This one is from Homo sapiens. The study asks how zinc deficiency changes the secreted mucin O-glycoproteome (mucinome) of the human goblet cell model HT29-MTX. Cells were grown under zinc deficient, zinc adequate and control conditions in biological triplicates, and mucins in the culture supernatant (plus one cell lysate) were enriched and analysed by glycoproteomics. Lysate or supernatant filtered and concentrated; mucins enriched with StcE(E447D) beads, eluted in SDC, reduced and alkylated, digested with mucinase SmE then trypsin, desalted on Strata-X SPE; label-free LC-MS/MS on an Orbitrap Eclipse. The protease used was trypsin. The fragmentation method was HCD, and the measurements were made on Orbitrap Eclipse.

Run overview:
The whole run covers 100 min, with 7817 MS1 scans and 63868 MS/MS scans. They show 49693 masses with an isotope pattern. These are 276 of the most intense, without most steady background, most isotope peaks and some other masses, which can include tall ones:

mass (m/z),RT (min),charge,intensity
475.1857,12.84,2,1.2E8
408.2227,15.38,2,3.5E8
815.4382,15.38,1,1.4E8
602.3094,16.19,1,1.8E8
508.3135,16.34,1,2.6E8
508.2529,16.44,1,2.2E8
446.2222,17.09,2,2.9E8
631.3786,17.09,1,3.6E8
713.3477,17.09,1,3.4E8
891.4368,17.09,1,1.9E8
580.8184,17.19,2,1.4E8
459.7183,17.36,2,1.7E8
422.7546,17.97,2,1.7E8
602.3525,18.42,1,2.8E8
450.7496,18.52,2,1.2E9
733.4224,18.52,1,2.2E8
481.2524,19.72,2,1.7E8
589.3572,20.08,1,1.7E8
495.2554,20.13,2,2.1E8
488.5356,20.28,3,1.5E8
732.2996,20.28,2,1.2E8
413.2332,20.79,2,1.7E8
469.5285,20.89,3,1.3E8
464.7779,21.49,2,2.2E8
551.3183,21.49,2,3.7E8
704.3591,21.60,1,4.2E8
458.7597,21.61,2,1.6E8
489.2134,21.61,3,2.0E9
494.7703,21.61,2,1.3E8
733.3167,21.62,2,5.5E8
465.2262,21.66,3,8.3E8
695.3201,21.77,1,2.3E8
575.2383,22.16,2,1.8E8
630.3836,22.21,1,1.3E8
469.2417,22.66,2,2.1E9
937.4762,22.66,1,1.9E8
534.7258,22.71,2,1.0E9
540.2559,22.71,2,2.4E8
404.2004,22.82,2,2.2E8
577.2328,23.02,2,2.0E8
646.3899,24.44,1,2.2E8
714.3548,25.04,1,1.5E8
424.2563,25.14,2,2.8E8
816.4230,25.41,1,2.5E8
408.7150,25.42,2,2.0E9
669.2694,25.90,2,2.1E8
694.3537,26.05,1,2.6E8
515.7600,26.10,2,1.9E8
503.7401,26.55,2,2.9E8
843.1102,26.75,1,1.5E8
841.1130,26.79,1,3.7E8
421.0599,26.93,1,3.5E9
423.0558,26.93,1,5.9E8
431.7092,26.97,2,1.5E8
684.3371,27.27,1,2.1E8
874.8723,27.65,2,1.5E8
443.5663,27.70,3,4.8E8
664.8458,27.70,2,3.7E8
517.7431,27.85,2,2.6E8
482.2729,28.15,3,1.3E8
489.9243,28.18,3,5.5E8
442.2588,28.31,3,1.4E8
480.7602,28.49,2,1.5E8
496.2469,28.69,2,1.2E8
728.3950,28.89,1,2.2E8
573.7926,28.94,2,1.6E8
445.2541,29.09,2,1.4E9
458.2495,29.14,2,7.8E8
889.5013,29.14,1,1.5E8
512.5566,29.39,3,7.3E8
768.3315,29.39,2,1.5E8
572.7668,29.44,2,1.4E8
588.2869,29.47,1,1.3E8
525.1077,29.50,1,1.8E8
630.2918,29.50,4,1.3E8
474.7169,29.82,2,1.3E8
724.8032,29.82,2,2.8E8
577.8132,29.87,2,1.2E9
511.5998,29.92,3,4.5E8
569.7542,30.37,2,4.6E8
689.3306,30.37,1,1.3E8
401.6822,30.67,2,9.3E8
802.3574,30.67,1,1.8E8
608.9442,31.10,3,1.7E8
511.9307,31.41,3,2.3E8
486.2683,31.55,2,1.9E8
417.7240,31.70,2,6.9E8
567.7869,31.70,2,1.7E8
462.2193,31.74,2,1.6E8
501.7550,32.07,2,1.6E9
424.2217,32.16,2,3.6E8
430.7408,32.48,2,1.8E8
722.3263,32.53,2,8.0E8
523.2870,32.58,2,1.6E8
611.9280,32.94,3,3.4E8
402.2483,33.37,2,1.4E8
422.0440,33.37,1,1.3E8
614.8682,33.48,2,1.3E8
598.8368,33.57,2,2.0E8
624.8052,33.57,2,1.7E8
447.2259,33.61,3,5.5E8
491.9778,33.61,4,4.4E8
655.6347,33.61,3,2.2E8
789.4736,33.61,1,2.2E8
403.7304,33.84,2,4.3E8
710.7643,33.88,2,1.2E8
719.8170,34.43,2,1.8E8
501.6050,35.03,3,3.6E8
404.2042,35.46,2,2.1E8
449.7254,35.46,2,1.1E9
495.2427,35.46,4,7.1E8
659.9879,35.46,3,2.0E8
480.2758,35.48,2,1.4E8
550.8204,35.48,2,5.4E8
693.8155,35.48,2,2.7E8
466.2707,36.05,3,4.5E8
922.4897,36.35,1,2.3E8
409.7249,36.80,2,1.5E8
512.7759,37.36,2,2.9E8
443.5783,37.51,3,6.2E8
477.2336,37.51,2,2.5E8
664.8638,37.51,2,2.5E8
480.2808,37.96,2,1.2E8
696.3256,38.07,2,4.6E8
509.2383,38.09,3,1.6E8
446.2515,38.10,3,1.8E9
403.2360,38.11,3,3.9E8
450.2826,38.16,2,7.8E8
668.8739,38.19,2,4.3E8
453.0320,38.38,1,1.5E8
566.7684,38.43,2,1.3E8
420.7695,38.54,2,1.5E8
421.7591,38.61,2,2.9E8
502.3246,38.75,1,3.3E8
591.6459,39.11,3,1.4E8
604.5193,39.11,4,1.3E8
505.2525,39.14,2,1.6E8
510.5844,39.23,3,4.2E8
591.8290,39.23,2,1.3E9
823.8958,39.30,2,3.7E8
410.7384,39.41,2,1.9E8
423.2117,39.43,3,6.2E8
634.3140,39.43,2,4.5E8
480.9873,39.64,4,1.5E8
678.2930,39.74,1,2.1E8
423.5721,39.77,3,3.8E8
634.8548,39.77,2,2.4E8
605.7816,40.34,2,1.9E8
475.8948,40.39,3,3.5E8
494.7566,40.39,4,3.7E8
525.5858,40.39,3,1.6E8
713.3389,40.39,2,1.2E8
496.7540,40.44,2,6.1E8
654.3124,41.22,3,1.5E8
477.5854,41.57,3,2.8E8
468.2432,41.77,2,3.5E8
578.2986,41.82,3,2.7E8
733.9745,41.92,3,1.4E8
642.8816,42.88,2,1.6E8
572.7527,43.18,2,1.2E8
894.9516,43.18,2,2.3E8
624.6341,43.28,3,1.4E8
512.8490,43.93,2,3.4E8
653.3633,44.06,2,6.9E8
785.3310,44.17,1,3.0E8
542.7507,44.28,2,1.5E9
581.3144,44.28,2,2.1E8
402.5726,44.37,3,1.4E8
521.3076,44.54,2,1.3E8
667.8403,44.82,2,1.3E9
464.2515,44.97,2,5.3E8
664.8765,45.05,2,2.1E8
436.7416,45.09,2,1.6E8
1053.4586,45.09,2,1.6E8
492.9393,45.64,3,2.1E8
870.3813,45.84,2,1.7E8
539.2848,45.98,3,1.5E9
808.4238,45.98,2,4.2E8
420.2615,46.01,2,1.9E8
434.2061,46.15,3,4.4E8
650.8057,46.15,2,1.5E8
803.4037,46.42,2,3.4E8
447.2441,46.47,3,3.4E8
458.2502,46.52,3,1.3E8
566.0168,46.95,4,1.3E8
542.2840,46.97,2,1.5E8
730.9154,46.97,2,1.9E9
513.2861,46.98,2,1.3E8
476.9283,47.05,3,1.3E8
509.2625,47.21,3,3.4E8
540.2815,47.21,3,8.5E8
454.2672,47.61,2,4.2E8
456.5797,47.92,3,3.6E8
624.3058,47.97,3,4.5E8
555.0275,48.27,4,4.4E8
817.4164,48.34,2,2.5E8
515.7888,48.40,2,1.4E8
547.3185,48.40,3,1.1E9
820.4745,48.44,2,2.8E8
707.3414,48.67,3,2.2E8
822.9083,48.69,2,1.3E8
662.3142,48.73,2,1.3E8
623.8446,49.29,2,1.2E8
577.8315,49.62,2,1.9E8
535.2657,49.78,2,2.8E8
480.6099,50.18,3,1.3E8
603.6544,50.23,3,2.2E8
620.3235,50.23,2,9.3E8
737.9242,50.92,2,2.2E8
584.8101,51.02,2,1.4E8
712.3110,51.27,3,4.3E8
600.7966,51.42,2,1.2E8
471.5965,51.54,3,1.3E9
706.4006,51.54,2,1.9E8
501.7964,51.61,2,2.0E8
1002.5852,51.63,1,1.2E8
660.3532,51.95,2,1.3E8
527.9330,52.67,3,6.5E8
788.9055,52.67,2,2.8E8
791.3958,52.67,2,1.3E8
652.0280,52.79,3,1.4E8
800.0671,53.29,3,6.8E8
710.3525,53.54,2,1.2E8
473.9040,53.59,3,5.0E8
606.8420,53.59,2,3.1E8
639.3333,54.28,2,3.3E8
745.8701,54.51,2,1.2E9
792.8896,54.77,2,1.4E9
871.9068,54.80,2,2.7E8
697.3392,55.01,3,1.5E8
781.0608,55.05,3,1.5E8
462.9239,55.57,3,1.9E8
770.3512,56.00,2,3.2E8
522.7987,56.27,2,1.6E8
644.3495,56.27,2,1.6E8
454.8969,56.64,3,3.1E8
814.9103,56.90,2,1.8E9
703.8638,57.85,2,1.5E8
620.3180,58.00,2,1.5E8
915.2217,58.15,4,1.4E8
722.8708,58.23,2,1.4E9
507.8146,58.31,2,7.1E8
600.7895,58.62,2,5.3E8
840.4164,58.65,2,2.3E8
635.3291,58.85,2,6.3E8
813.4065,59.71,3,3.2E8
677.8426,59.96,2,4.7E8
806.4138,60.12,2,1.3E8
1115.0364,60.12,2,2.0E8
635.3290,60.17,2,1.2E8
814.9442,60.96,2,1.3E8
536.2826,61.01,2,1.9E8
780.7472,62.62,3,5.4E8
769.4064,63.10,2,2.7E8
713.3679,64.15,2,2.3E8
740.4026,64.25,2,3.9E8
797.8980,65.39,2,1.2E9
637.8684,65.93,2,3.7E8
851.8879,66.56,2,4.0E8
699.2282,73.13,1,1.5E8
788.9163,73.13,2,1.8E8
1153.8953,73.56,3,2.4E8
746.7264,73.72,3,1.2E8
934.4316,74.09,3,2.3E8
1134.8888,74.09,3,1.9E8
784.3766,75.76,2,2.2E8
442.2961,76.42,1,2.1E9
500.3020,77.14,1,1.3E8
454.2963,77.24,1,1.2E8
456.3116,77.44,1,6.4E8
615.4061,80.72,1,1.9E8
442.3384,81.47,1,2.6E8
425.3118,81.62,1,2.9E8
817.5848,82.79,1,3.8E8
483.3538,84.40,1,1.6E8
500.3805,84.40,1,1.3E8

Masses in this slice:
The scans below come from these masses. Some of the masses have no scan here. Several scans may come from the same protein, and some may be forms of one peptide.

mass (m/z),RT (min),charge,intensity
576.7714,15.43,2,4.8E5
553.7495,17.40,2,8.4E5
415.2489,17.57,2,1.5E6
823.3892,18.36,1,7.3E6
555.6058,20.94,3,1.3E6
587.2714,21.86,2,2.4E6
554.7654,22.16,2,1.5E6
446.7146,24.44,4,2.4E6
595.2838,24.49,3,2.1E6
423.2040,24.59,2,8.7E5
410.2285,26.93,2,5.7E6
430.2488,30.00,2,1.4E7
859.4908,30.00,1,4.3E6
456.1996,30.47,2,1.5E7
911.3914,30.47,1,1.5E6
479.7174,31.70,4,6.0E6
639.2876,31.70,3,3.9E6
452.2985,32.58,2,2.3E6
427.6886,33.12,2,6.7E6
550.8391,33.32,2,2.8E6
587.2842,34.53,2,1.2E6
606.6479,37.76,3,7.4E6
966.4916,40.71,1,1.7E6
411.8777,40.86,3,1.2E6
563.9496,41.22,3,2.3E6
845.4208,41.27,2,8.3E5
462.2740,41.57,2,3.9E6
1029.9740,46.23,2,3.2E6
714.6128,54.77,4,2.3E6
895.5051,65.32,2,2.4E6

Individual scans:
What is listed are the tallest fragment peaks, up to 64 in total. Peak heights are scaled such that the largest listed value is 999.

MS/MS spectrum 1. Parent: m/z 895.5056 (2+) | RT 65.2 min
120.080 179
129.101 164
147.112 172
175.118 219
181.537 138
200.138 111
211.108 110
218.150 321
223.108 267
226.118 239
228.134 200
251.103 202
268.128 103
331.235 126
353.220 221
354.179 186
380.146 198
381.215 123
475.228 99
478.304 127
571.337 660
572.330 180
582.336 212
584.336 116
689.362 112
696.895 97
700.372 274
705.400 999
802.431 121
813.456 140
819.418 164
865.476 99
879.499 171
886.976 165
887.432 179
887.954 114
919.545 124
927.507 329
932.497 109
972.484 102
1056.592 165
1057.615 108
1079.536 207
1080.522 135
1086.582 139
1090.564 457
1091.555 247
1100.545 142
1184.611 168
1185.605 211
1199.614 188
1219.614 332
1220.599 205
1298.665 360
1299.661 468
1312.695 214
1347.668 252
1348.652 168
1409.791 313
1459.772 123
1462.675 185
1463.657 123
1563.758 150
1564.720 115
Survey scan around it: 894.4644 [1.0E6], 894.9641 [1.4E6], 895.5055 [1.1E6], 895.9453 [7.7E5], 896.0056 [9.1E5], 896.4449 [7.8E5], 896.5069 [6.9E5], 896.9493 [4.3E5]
Candidate peptides:
1. IN[Ammonia-loss]GIPQQHTQVLFIAK | low
Peak assignments: imm F at 120.080; y1-H2O at 129.101; y1 at 147.112; y2-H2O at 200.138; b2 at 211.108; y2 at 218.150; b3-NH3 at 251.103; b3 at 268.128; y3 at 331.235; a4 at 353.220; int PQQ at 354.179; b4 at 381.215; y4 at 478.304; y10-NH3^2 at 584.336; y12-NH3^2 at 696.895; y12^2 at 705.400; b15-H2O^2 at 813.456; precursor-NH3^2 at 886.976; y8 at 919.545; b9 at 972.484; b10 at 1100.545; b11 at 1199.614; b12 at 1312.695; y12 at 1409.791; b13 at 1459.772

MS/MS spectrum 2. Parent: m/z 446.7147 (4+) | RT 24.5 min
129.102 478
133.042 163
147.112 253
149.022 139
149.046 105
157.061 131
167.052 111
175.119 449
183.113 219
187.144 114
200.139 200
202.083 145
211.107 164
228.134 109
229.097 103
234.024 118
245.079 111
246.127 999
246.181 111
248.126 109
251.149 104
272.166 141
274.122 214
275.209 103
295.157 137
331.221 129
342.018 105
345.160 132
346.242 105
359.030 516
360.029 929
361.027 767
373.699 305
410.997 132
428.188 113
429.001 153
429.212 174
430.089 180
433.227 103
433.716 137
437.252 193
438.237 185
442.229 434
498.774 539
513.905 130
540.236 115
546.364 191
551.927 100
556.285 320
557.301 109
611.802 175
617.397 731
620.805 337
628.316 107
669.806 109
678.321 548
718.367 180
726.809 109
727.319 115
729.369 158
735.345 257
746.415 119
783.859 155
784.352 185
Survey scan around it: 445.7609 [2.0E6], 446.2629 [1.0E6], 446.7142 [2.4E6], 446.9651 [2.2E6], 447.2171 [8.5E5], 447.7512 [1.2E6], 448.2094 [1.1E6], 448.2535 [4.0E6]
Candidate peptides:
1. LNSNDEDIHTANERR | very high
Peak assignments: y1 at 175.119; a2 at 200.139; b2-NH3 at 211.107; b2 at 228.134; y7^3 at 295.157; y2 at 331.221; y6^2 at 373.699; b4 at 429.212; y7-H2O^2 at 433.227; y7-NH3^2 at 433.716; y7^2 at 442.229; y8^2 at 498.774; y9^2 at 556.285; y10-H2O^2 at 611.802; y10^2 at 620.805; y5-NH3 at 628.316; y11-NH3^2 at 669.806; y11^2 at 678.321; b13^2 at 727.319; y6-NH3 at 729.369; y12^2 at 735.345

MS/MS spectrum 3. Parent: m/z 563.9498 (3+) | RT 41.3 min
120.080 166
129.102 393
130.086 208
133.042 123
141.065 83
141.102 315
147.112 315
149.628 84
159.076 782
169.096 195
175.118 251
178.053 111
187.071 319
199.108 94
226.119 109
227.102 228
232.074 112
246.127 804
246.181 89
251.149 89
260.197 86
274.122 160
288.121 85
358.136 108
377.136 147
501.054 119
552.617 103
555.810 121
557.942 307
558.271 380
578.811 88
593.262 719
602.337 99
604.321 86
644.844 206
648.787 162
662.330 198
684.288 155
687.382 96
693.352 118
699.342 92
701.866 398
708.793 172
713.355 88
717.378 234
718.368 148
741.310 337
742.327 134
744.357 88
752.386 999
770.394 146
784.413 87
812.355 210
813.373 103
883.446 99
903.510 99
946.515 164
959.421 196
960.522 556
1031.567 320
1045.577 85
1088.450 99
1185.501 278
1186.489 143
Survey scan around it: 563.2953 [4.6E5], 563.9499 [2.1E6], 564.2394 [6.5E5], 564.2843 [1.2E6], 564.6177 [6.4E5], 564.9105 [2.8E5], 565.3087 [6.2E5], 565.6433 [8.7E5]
Candidate peptides:
1. DATNDQVTKDAAEAIK | very high
Peak assignments: y1-H2O at 129.102; y1-NH3 at 130.086; y1 at 147.112; a2 at 159.076; b2 at 187.071; y2 at 260.197; b3 at 288.121; int NDQ at 358.136; precursor-H2O^3 at 557.942; precursor-NH3^3 at 558.271; y11-NH3^2 at 578.811; y12^2 at 644.844; y13-NH3^2 at 693.352; y13^2 at 701.866; y7 at 717.378; y14^2 at 752.386; y9 at 946.515; y10 at 1045.577

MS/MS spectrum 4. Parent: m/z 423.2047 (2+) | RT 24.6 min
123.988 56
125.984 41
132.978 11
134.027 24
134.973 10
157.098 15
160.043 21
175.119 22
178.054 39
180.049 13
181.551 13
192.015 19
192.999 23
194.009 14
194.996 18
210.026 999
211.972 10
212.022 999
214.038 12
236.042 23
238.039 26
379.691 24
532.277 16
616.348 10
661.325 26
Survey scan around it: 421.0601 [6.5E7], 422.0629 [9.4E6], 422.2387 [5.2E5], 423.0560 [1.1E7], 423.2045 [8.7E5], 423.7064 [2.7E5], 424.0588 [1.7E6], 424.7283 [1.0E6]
Candidate peptides:
1. SPEDLER | high
Peak assignments: a2 at 157.098; y1 at 175.119; y6^2 at 379.691; y4 at 532.277; y5 at 661.325

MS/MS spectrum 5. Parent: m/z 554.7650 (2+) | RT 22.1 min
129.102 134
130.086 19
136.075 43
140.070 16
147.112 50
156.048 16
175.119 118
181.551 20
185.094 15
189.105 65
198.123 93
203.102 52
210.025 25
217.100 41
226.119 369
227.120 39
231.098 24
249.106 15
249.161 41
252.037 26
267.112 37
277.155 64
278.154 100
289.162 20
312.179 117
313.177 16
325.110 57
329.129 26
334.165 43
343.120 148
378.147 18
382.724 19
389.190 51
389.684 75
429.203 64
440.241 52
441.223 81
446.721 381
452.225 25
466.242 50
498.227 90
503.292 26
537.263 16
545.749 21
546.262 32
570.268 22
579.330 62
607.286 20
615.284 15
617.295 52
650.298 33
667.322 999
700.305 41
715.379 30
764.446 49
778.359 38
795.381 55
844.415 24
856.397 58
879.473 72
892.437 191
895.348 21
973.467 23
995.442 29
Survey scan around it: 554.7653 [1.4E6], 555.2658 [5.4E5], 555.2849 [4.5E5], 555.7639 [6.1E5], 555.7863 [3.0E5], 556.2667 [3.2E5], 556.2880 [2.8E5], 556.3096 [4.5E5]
Candidate peptides:
1. ICPQPEEHR | very high
Peak assignments: y1 at 175.119; a2 at 189.105; int PQ-CO at 198.123; b2 at 217.100; int PQ at 226.119; int EH at 267.112; y2 at 312.179; int CPQ at 329.129; y5^2 at 334.165; y6-H2O^2 at 389.190; y6-NH3^2 at 389.684; y3 at 441.223; y7^2 at 446.721; y8^2 at 498.227; precursor-NH3^2 at 546.262; y4 at 570.268; b6-H2O at 650.298; y5 at 667.322; y6-NH3 at 778.359; y6 at 795.381; y7 at 892.437; y8 at 995.442

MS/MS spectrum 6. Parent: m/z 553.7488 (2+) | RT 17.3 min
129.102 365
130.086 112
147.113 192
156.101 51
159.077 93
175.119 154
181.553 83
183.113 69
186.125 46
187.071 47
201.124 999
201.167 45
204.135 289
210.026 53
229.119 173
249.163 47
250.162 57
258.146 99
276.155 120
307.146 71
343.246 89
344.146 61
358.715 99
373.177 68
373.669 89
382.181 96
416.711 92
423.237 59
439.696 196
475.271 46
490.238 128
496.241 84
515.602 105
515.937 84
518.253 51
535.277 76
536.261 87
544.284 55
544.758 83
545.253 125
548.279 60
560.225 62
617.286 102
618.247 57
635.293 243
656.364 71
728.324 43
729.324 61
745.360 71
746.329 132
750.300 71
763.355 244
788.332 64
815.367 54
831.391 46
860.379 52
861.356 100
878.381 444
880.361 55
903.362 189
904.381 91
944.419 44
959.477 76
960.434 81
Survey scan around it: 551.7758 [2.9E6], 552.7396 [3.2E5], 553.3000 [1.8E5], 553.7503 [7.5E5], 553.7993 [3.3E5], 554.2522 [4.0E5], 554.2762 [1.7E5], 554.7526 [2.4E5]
Candidate peptides:
1. DLDQC[Carbamidomethyl]RDGK | very high
Peak assignments: y1-H2O at 129.102; y1-NH3 at 130.086; y1 at 147.113; y2-H2O at 186.125; a2 at 201.124; y2 at 204.135; b2 at 229.119; b3 at 344.146; y6-H2O^2 at 373.177; y6-NH3^2 at 373.669; y6^2 at 382.181; y7^2 at 439.696; y4 at 475.271; y8^2 at 496.241; int DQC[Carbamidomethyl]R at 560.225; y5-H2O at 617.286; y5 at 635.293; y6-NH3 at 746.329; y6 at 763.355; b6 at 788.332; y7-H2O at 860.379; y7-NH3 at 861.356; y7 at 878.381; b7 at 903.362

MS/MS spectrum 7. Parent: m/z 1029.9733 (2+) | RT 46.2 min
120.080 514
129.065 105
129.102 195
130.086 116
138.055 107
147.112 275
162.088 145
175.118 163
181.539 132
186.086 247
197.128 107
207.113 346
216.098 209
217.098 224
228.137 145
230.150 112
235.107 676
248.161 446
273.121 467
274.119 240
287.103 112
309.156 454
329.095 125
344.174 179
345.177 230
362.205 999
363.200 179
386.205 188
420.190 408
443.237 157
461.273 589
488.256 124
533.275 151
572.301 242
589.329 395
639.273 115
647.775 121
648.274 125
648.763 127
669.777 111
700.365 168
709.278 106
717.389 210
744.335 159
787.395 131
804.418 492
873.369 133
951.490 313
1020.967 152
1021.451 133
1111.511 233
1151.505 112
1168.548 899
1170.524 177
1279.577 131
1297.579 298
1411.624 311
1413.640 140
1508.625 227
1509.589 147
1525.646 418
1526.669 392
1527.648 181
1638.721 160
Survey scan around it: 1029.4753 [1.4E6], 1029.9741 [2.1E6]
Candidate peptides:
1. FSGELNNEGC[Carbamidomethyl]FSQQVNTK | high
Peak assignments: imm F at 120.080; y1-H2O at 129.102; y1-NH3 at 130.086; y1 at 147.112; a2 at 207.113; int SQ at 216.098; b2-H2O at 217.098; y2-H2O at 230.150; b2 at 235.107; y2 at 248.161; b3-H2O at 274.119; y3-NH3 at 345.177; y3 at 362.205; y4 at 461.273; y5-NH3 at 572.301; y5 at 589.329; y6-NH3 at 700.365; y6 at 717.389; b7-H2O at 744.335; y7-NH3 at 787.395; y7 at 804.418; b8-H2O at 873.369; y8 at 951.490; precursor-H2O^2 at 1020.967; precursor-NH3^2 at 1021.451; y9 at 1111.511; y10-NH3 at 1151.505; y10 at 1168.548; y11-H2O at 1279.577; y11 at 1297.579; y12 at 1411.624; y13-NH3 at 1508.625

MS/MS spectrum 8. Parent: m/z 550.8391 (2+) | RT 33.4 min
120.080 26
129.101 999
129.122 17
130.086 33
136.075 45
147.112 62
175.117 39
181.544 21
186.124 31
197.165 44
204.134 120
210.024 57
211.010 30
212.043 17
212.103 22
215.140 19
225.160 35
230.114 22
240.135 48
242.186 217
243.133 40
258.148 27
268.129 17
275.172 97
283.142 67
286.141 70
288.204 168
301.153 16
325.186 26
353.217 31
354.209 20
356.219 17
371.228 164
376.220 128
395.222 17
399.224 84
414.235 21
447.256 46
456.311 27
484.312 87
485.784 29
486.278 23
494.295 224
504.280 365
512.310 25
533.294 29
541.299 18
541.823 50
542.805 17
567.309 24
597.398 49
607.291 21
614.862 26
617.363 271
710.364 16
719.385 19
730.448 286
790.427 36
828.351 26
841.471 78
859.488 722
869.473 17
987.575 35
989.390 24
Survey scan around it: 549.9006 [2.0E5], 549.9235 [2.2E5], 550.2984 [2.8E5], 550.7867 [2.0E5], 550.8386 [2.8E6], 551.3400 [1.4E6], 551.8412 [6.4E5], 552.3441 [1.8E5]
Candidate peptides:
1. LKELIGATAGK | very high
Peak assignments: y1-H2O at 129.101; y1-NH3 at 130.086; y1 at 147.112; y2-H2O at 186.124; y2 at 204.134; int GAT-H2O at 212.103; int EL-CO at 215.140; b2-NH3 at 225.160; int GAT at 230.114; b2 at 242.186; int EL at 243.133; y3-NH3 at 258.148; y3 at 275.172; int GATA at 301.153; b3-H2O at 353.217; int ELI at 356.219; b3 at 371.228; y4 at 376.220; y5 at 447.256; b4 at 484.312; y10-NH3^2 at 485.784; y10^2 at 494.295; y6 at 504.280; b5 at 597.398; y7 at 617.363; y8 at 730.448; y9-H2O at 841.471; y9 at 859.488; y10 at 987.575

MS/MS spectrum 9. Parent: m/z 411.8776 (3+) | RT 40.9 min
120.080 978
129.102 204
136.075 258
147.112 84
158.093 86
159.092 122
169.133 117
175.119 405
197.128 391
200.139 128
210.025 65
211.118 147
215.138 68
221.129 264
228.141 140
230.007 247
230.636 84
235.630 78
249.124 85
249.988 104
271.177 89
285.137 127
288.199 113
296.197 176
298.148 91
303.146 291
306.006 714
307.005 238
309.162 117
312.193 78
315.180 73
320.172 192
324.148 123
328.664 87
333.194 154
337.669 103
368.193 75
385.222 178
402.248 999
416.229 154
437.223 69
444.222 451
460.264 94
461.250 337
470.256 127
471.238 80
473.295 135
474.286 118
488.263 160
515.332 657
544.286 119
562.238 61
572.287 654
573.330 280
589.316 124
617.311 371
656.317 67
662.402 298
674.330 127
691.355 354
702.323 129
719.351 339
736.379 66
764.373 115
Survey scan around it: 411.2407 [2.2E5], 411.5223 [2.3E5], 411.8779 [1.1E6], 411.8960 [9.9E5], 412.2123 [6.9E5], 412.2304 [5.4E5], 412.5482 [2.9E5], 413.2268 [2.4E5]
Candidate peptides:
1. YRPAEFHWK | very high
Peak assignments: imm F at 120.080; y1-H2O at 129.102; imm Y at 136.075; y1 at 147.112; imm W at 159.092; y3^2 at 235.630; b2-NH3 at 303.146; y4^2 at 309.162; b2 at 320.172; y2 at 333.194; a4 at 460.264; y3 at 470.256; b4-NH3 at 471.238; b4 at 488.263; b5 at 617.311; a6 at 736.379; b6 at 764.373
Further peaks fit a co-eluting peptide: ARSEQFINLR (3+), giving y1 at 175.119; b3 at 315.180; y3 at 402.248; b4 at 444.222; y4 at 515.332; y5 at 662.402; b6 at 719.351

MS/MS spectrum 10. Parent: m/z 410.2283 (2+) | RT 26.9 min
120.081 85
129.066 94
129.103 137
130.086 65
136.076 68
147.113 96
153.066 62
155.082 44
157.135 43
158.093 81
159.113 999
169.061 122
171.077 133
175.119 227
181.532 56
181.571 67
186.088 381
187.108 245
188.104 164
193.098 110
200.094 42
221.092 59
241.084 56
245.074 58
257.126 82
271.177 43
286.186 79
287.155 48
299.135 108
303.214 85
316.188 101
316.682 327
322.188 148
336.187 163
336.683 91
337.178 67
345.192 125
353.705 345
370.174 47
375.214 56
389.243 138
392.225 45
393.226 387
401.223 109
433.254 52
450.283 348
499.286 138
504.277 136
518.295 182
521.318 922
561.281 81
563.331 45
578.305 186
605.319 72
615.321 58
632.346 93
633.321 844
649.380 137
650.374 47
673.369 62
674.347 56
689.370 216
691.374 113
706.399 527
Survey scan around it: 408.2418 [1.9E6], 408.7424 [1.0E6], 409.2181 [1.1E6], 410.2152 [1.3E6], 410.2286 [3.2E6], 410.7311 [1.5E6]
Candidate peptides:
1. [Acetyl]-AGQAFRK | very high
Peak assignments: imm F at 120.081; y1-H2O at 129.103; y1-NH3 at 130.086; y1 at 147.113; b2-H2O at 153.066; b2 at 171.077; int GQA at 257.126; y2-NH3 at 286.186; b3 at 299.135; y2 at 303.214; y5-NH3^2 at 316.682; b6^2 at 337.178; y6-NH3^2 at 345.192; y6^2 at 353.705; b4 at 370.174; int AFR at 375.214; precursor-H2O^2 at 401.223; y3-NH3 at 433.254; y3 at 450.283; y4 at 521.318; y5-NH3 at 632.346; y5 at 649.380; y6-NH3 at 689.370; y6 at 706.399

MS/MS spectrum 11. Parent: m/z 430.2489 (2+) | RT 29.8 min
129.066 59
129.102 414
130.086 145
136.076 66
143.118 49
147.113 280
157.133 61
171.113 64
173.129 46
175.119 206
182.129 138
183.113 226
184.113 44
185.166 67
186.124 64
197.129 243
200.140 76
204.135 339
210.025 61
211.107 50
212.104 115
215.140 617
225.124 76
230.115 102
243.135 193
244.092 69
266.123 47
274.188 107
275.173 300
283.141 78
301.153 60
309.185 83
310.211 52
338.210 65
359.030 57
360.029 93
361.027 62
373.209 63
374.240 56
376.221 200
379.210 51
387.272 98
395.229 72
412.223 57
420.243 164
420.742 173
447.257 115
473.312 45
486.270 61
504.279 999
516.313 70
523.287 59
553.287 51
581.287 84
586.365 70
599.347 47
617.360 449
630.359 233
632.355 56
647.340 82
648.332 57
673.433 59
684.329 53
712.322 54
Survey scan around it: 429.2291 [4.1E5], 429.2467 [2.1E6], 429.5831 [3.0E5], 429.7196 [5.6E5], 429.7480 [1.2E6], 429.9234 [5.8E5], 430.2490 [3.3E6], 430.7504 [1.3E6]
Against scan 8, the neutral mass is about 241.18 Da lighter. Recurring here: that scan's y1, y2, y3, y4, y5, y6 and y7. Moved by the same mass: scan 8's b4 to 243.135 (b2 here).
Candidate peptides:
1. ELIGATAGK | very high
Peak assignments: int GA at 129.066; y1-H2O at 129.102; y1-NH3 at 130.086; int IG-CO at 143.118; y1 at 147.113; int IG at 171.113; y2-H2O at 186.124; y2 at 204.135; int GAT-H2O at 212.104; a2 at 215.140; b2-H2O at 225.124; int GAT at 230.115; b2 at 243.135; y3 at 275.173; int GATA at 301.153; y7^2 at 309.185; b3-H2O at 338.210; y4 at 376.221; b4-H2O at 395.229; y5 at 447.257; y6-H2O at 486.270; y6 at 504.279; y7-H2O at 599.347; y7 at 617.360

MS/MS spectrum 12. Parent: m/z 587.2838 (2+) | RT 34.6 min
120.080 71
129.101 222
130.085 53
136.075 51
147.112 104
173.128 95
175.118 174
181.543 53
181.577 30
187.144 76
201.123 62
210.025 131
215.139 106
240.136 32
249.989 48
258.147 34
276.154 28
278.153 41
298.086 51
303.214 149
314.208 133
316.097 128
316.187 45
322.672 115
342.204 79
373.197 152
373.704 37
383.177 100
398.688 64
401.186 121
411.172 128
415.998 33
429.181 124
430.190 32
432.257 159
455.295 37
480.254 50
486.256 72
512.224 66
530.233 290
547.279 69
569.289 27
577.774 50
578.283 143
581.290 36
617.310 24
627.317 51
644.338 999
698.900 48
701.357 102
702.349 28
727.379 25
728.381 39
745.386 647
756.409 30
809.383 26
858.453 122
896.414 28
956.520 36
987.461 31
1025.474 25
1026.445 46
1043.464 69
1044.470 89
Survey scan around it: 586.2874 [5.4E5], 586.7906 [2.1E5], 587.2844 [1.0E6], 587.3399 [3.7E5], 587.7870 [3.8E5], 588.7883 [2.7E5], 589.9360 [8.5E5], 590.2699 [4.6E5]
Candidate peptides:
1. C[Pyro-carbamidomethyl]ATITPDEKR | moderate
Peak assignments: y1 at 175.118; int TI-CO at 187.144; int TI at 215.139; int EK-H2O at 240.136; int EK at 258.147; b3-H2O at 298.086; y2 at 303.214; b3 at 316.097; int TIT at 316.187; y5^2 at 322.672; y6^2 at 373.197; a4 at 401.186; b4-H2O at 411.172; b4 at 429.181; y3 at 432.257; b5-H2O at 512.224; b5 at 530.233; y4 at 547.279; precursor-H2O^2 at 578.283; y5-NH3 at 627.317; y5 at 644.338; y6-H2O at 727.379; y6 at 745.386

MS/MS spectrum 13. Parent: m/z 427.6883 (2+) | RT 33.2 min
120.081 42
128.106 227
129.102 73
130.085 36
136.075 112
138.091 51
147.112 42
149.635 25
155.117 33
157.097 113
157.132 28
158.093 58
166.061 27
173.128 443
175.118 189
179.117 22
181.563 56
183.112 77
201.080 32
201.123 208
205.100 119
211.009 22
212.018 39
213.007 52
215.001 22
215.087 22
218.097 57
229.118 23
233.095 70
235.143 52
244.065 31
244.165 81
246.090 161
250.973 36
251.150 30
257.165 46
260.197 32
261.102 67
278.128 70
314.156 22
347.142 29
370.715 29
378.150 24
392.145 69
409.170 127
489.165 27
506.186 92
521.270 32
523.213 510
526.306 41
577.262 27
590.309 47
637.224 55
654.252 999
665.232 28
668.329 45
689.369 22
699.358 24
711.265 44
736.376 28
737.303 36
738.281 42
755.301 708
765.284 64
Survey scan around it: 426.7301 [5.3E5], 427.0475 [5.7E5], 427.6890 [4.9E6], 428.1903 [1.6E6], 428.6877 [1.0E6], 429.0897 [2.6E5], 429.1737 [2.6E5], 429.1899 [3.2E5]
Candidate peptides:
1. VTMNMCR | very high
Peak assignments: y1-NH3 at 158.093; a2 at 173.128; y1 at 175.118; b2-H2O at 183.112; b2 at 201.123; int TM-CO at 205.100; int TM-H2O at 215.087; int MN-CO at 218.097; int TM at 233.095; int MN at 246.090; y2-NH3 at 261.102; y2 at 278.128; b3-H2O at 314.156; y6^2 at 378.150; y3-NH3 at 392.145; y3 at 409.170; y4-NH3 at 506.186; y4 at 523.213; y5-NH3 at 637.224; y5 at 654.252; y6-NH3 at 738.281; y6 at 755.301

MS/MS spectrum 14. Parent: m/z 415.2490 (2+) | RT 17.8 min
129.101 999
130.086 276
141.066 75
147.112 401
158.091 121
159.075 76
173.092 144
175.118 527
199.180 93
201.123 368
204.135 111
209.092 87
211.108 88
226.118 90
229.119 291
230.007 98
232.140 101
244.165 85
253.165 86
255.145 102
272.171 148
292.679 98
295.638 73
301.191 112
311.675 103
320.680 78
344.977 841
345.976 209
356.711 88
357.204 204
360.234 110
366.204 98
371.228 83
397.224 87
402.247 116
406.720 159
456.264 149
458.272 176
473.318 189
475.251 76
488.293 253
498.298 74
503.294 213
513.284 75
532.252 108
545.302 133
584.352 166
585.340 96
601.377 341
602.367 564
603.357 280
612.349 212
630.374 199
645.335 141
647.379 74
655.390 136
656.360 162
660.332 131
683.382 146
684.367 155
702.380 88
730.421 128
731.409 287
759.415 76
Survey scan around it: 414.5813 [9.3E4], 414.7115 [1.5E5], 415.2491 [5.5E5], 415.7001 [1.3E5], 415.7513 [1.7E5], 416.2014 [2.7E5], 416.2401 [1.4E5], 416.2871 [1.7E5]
Candidate peptides:
1. VELQGKR | high
2. LNELRGK | very low
Peak assignments for the first candidate: y1-NH3 at 158.091; y1 at 175.118; a2 at 201.123; b2-H2O at 211.108; b2 at 229.119; y5-NH3^2 at 292.679; y5^2 at 301.191; y6-H2O^2 at 356.711; y6-NH3^2 at 357.204; y3 at 360.234; y4 at 488.293; y5-NH3 at 584.352; y5 at 601.377; y6 at 730.421

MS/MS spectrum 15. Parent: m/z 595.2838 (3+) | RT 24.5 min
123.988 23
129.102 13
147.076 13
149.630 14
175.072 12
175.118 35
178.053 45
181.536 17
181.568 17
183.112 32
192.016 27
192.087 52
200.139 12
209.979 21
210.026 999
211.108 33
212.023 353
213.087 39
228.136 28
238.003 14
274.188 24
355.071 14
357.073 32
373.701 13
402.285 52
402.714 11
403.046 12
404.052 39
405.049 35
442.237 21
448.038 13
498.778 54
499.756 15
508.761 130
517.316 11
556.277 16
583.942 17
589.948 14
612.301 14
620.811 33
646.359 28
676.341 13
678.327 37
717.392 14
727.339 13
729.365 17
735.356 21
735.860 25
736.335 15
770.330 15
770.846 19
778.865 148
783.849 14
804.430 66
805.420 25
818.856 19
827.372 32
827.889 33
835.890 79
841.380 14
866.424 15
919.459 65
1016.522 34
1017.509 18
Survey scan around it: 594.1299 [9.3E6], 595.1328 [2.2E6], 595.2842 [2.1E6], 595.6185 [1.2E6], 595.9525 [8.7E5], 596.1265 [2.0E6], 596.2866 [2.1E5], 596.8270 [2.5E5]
The same neutral mass as scan 2, in a different charge state and at about the same time. Shared peaks include that scan's y1, y6^2, y7^2, y8^2, y9^2, y10^2, y11^2 and y12^2.
Candidate peptides:
1. LNSNDEDIHTANERR | very high
Peak assignments: y1 at 175.118; a2 at 200.139; b2-NH3 at 211.108; b2 at 228.136; y6^2 at 373.701; y7^2 at 442.237; y8^2 at 498.778; y9^2 at 556.277; y10-NH3^2 at 612.301; y10^2 at 620.811; y11^2 at 678.327; y6-NH3 at 729.365; y12^2 at 735.356; y12^2 13C at 735.860; y13-NH3^2 at 770.330; y13^2 at 778.865; y14-NH3^2 at 827.372; y14^2 at 835.890; y7-NH3 at 866.424

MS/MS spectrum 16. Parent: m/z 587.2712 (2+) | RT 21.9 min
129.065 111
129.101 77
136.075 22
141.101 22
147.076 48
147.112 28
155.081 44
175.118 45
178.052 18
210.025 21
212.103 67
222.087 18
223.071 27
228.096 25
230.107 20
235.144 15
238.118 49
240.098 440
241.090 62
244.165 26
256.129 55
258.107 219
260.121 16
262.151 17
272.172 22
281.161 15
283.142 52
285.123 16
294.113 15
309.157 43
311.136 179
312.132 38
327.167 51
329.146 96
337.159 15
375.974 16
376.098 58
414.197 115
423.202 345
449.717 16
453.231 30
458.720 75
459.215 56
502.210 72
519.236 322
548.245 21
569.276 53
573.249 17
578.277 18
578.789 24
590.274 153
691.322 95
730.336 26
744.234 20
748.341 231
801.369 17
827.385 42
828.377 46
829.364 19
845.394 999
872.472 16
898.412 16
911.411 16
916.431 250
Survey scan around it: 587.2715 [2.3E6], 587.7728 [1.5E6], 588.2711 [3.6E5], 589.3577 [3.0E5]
Candidate peptides:
1. EQAPGTAPC[Carbamidomethyl]SR | very high
Peak assignments: int PG at 155.081; y1 at 175.118; int PGT-H2O at 238.118; b2-H2O at 240.098; int PGT at 256.129; b2 at 258.107; y2 at 262.151; b3-H2O at 311.136; int APGT at 327.167; b3 at 329.146; y6-H2O^2 at 337.159; y8-H2O^2 at 414.197; y8^2 at 423.202; y9-H2O^2 at 449.717; y9^2 at 458.720; y4-NH3 at 502.210; y4 at 519.236; y5-NH3 at 573.249; y5 at 590.274; y6 at 691.322; y7-H2O at 730.336; y7 at 748.341; y8-H2O at 827.385; y8 at 845.394; y9 at 916.431

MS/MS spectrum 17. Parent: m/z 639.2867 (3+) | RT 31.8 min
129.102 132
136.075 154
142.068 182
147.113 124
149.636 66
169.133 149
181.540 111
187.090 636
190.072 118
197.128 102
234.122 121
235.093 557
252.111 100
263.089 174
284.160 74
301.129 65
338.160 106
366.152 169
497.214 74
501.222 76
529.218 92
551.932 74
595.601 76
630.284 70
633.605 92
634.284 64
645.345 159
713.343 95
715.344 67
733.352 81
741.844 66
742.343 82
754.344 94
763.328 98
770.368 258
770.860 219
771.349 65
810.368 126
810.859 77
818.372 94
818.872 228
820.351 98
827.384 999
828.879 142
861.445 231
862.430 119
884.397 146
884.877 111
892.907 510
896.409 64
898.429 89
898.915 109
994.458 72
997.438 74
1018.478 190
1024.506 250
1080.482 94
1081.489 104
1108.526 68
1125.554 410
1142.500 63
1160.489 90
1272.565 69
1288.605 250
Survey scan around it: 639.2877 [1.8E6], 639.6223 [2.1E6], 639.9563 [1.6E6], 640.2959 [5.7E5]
Candidate peptides:
1. MMNGGHYTYSENRVEK | very high
Peak assignments: y1-H2O at 129.102; imm Y at 136.075; y1 at 147.113; a2 at 235.093; int GGH at 252.111; b2 at 263.089; int HY at 301.129; int NGGH at 366.152; precursor-NH3^3 at 633.605; y11^2 at 713.343; y12^2 at 741.844; y12^2 13C at 742.343; y13^2 at 770.368; y14-H2O^2 at 818.372; y14-NH3^2 at 818.872; y14^2 at 827.384; y7 at 861.445; y15-NH3^2 at 884.397; y15^2 at 892.907; y8 at 1024.506; y9-NH3 at 1108.526; y9 at 1125.554; y10 at 1288.605

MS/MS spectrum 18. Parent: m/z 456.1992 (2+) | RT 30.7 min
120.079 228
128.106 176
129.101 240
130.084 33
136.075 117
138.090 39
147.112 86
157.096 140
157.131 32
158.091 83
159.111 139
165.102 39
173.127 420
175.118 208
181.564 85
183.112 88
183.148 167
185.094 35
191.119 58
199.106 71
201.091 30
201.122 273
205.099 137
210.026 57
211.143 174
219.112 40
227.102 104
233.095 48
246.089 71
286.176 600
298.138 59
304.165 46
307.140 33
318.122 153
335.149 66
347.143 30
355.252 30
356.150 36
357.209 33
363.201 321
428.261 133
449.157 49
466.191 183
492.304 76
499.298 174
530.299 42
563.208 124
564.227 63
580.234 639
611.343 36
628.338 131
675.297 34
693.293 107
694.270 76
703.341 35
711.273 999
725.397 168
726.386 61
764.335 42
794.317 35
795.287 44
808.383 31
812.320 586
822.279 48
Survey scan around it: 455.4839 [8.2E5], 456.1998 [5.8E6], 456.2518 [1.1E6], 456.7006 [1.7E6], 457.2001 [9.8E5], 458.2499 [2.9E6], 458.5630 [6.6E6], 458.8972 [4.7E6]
Relative to scan 13, the neutral mass is about 57.02 Da heavier. Shared peaks include that scan's b2 and y1. Shifted by that mass: scan 13's y2 to 335.149, y3 to 466.191, y4 to 580.234, y5 to 711.273, y6 to 812.320.
Candidate peptides:
1. VTMNMC[Carbamidomethyl]R | very high
Peak assignments: y1-NH3 at 158.091; a2 at 173.127; y1 at 175.118; b2-H2O at 183.112; b2 at 201.122; int TM-CO at 205.099; int TM at 233.095; int MN at 246.089; a3 at 304.165; y2-NH3 at 318.122; y2 at 335.149; y3-NH3 at 449.157; y3 at 466.191; y4-NH3 at 563.208; y4 at 580.234; y5 at 711.273; y6-H2O at 794.317; y6-NH3 at 795.287; y6 at 812.320

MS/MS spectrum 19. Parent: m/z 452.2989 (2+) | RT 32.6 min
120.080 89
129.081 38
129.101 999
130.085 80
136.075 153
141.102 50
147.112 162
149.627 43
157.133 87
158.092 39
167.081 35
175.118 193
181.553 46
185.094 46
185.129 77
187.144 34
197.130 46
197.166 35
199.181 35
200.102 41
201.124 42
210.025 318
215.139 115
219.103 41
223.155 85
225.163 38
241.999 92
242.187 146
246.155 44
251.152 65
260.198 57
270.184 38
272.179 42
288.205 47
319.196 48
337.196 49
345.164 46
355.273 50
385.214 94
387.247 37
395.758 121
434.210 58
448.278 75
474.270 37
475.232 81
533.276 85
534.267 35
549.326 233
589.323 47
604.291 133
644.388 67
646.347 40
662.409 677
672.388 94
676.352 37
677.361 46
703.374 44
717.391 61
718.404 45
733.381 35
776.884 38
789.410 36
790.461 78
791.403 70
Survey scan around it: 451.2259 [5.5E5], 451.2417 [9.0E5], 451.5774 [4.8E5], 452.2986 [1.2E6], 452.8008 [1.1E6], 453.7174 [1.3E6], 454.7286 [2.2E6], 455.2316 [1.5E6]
Candidate peptides:
1. LKITSTIK | very high
Peak assignments: y1-H2O at 129.101; y1-NH3 at 130.085; y1 at 147.112; b2-NH3 at 225.163; b2 at 242.187; y2 at 260.198; b5^2 at 272.179; b3 at 355.273; y7-NH3^2 at 387.247; y7^2 at 395.758; y4 at 448.278; y5 at 549.326; b6 at 644.388; y6 at 662.409

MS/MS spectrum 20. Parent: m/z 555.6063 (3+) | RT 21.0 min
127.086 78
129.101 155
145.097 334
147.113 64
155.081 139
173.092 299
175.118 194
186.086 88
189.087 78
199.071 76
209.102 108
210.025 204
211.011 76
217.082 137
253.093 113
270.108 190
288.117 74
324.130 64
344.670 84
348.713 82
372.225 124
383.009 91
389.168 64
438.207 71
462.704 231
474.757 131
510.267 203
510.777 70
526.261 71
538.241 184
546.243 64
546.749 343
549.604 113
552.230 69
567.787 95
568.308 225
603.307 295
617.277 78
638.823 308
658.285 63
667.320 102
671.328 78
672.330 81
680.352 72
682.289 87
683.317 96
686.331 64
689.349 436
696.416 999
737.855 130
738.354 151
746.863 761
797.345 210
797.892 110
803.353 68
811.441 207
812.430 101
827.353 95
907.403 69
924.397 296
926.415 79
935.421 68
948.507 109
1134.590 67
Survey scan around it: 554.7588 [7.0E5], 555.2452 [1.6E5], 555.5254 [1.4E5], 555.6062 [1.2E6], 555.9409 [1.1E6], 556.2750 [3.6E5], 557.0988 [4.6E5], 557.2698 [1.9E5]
Candidate peptides:
1. ATDTAADAHDPARPGAK | very high
Peak assignments: y1-H2O at 129.101; a2 at 145.097; y1 at 147.113; b2-H2O at 155.081; b2 at 173.092; int TD-CO at 189.087; int TD-H2O at 199.071; int AH at 209.102; int TD at 217.082; int HD at 253.093; b3-H2O at 270.108; b3 at 288.117; int DAH at 324.130; y7^2 at 348.713; y4 at 372.225; b4 at 389.168; y9^2 at 474.757; y10^2 at 510.267; precursor-H2O^3 at 549.604; y11^2 at 567.787; y12^2 at 603.307; y13^2 at 638.823; y14-H2O^2 at 680.352; y14^2 at 689.349; y7 at 696.416; y15-H2O^2 at 737.855; y15-NH3^2 at 738.354; y15^2 at 746.863; y8 at 811.441; y9 at 948.507

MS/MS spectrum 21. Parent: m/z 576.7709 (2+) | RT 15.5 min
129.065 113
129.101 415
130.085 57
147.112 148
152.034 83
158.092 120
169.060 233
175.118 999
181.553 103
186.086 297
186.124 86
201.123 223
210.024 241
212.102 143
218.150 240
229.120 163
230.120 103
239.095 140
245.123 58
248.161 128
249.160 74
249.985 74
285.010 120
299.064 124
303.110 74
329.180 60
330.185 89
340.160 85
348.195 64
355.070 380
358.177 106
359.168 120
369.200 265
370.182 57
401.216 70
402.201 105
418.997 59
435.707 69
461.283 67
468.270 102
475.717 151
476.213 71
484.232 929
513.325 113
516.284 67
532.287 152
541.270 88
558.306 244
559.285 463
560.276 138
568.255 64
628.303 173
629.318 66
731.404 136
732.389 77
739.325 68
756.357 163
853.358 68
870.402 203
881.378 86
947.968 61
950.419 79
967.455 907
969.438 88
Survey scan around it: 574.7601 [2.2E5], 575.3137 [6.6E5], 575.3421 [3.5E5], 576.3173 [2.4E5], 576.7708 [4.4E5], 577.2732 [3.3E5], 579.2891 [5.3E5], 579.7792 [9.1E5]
Candidate peptides:
1. GQPNQC[Carbamidomethyl]VGHR | very high
Peak assignments: a2 at 158.092; b2-NH3 at 169.060; y1 at 175.118; b2 at 186.086; int PN at 212.102; int QPN at 340.160; y3 at 369.200; y7^2 at 435.707; y4 at 468.270; y8-NH3^2 at 475.717; y8^2 at 484.232; precursor-NH3^2 at 568.255; y5 at 628.303; y6-NH3 at 739.325; y6 at 756.357; y7 at 870.402; y8-NH3 at 950.419; y8 at 967.455

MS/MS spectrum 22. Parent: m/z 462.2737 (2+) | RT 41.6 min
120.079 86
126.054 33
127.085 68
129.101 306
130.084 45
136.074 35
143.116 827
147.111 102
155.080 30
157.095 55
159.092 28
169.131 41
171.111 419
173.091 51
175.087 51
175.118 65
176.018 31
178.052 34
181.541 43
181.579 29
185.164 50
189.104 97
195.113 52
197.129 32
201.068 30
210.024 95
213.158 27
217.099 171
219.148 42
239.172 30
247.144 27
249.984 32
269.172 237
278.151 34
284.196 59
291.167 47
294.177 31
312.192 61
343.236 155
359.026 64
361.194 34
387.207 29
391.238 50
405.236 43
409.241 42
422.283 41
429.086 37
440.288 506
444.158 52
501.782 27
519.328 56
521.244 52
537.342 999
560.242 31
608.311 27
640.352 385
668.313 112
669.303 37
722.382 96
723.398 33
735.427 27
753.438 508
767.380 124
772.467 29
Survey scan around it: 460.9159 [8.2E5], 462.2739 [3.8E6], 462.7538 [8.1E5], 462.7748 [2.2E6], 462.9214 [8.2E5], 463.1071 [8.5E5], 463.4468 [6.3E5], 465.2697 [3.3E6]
Candidate peptides:
1. AVLCPPPVK | very high
Peak assignments: y1-NH3 at 130.084; a2 at 143.116; y1 at 147.111; b2 at 171.111; int PP at 195.113; int PV at 197.129; int CP at 201.068; y5^2 at 269.172; b3 at 284.196; y3 at 343.236; b4 at 387.207; int PPPV at 391.238; y4 at 440.288; y5 at 537.342; y6 at 640.352; y7 at 753.438

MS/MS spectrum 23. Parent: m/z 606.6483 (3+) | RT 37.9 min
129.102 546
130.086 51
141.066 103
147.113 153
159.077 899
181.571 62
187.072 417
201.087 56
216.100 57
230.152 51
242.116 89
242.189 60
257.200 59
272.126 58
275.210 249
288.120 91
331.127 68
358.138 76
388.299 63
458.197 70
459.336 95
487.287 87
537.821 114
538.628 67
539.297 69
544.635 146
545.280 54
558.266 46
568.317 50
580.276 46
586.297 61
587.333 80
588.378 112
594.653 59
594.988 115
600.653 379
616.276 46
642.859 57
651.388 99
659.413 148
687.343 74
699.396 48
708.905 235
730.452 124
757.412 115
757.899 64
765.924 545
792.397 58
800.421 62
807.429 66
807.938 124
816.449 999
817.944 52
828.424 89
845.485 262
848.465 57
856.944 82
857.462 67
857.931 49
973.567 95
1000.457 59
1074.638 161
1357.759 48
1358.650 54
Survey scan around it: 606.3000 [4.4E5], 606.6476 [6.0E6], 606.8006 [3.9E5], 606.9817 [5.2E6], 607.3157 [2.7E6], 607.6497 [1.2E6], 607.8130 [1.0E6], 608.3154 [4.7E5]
Against scan 3, the neutral mass is about 128.10 Da heavier. Recurring here: scan 3's b2, b3 and y1. Moved by the same mass, divided by the ion's charge: that scan's y2 to 388.299 (y3 here), y7 to 845.485 (y8 here), y12^2 to 708.905 (y13^2 here), y13^2 to 765.924 (y14^2 here), y14^2 to 816.449 (y15^2 here).
Candidate peptides:
1. DATNDQVTKDAAEAIKK | very high
Peak assignments: y1-H2O at 129.102; y1-NH3 at 130.086; y1 at 147.113; a2 at 159.077; b2 at 187.072; int AE at 201.087; int TN at 216.100; int TK at 230.152; int IK at 242.189; y2-H2O at 257.200; int AAE at 272.126; y2 at 275.210; b3 at 288.120; int TND at 331.127; int NDQ at 358.138; y3 at 388.299; y4 at 459.336; y9^2 at 487.287; y10^2 at 537.821; b11^2 at 580.276; y5 at 588.378; precursor-H2O^3 at 600.653; y12-NH3^2 at 642.859; y12^2 at 651.388; y6 at 659.413; y13^2 at 708.905; y7 at 730.452; y14-NH3^2 at 757.412; y14^2 at 765.924; y15-H2O^2 at 807.429; y15-NH3^2 at 807.938; y15^2 at 816.449; y8 at 845.485; y9 at 973.567; y10 at 1074.638

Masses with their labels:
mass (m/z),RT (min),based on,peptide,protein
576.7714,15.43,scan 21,GQPNQC[Carbamidomethyl]VGHR,PCSK9
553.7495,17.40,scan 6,DLDQC[Carbamidomethyl]RDGK,S100A10
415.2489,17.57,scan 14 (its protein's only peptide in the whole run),VELQGKR,IGF2BP1 (rests on one peptide)
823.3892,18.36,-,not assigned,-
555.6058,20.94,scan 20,ATDTAADAHDPARPGAK,"A2M of Bos taurus, a contaminant"
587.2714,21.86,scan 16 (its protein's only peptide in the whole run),EQAPGTAPC[Carbamidomethyl]SR,TNFRSF12A (rests on one peptide)
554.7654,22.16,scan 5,ICPQPEEHR,"A2M of Bos taurus, a contaminant"
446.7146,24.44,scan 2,LNSNDEDIHTANERR,ASL
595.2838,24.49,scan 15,LNSNDEDIHTANERR,ASL
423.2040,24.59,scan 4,SPEDLER,GPI (or a close relative)
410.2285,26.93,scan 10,[Acetyl]-AGQAFRK,HSPE1
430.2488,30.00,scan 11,ELIGATAGK,ASL
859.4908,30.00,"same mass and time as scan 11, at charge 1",ELIGATAGK,ASL
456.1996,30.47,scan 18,VTMNMC[Carbamidomethyl]R,"A2M of Bos taurus, a contaminant"
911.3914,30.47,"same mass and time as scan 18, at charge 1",VTMNMC[Carbamidomethyl]R,"A2M of Bos taurus, a contaminant"
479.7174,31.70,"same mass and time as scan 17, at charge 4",MMNGGHYTYSENRVEK,PARK7
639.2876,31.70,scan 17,MMNGGHYTYSENRVEK,PARK7
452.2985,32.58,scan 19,LKITSTIK,CLSTN1
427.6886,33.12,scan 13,VTMNMCR,"A2M of Bos taurus, a contaminant"
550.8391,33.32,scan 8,LKELIGATAGK,ASL
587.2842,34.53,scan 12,C[Pyro-carbamidomethyl]ATITPDEKR (uncertain),"IDH1, if the peptide is right"
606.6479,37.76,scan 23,DATNDQVTKDAAEAIKK,IDH1
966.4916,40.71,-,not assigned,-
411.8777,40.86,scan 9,YRPAEFHWK,CLSTN1
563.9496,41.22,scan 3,DATNDQVTKDAAEAIK,IDH1
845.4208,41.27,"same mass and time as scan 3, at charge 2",DATNDQVTKDAAEAIK,IDH1
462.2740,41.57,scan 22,AVLCPPPVK,RAC1 (or a close relative)
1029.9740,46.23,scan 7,FSGELNNEGC[Carbamidomethyl]FSQQVNTK,"A2M of Bos taurus, a contaminant"
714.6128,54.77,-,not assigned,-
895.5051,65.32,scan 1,IN[Ammonia-loss]GIPQQHTQVLFIAK (uncertain),"CEACAM5, if the peptide is right"

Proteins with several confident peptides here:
- Scans 2, 8, 11 and 15: 3 peptides of Argininosuccinate lyase (ASL, P04424). These scans cover residues 81-106 of its 464 residues.
- Scans 3 and 23: 2 peptides of Isocitrate dehydrogenase [NADP] cytoplasmic (IDH1, O75874). These scans cover residues 50-66 of its 414 residues. Scan 12 may belong here too.
- Scans 5, 7, 13, 18 and 20: 4 peptides of Alpha-2-macroglobulin (A2M, Q7SIH1, Bos taurus), a common contaminant. These scans cover residues 264-270, 290-307, 690-698 and 947-963 of its 1510 residues.
- Scans 9 and 19: 2 peptides of Calsyntenin-1 (CLSTN1, O94985). These scans cover residues 441-449 and 621-628 of its 981 residues.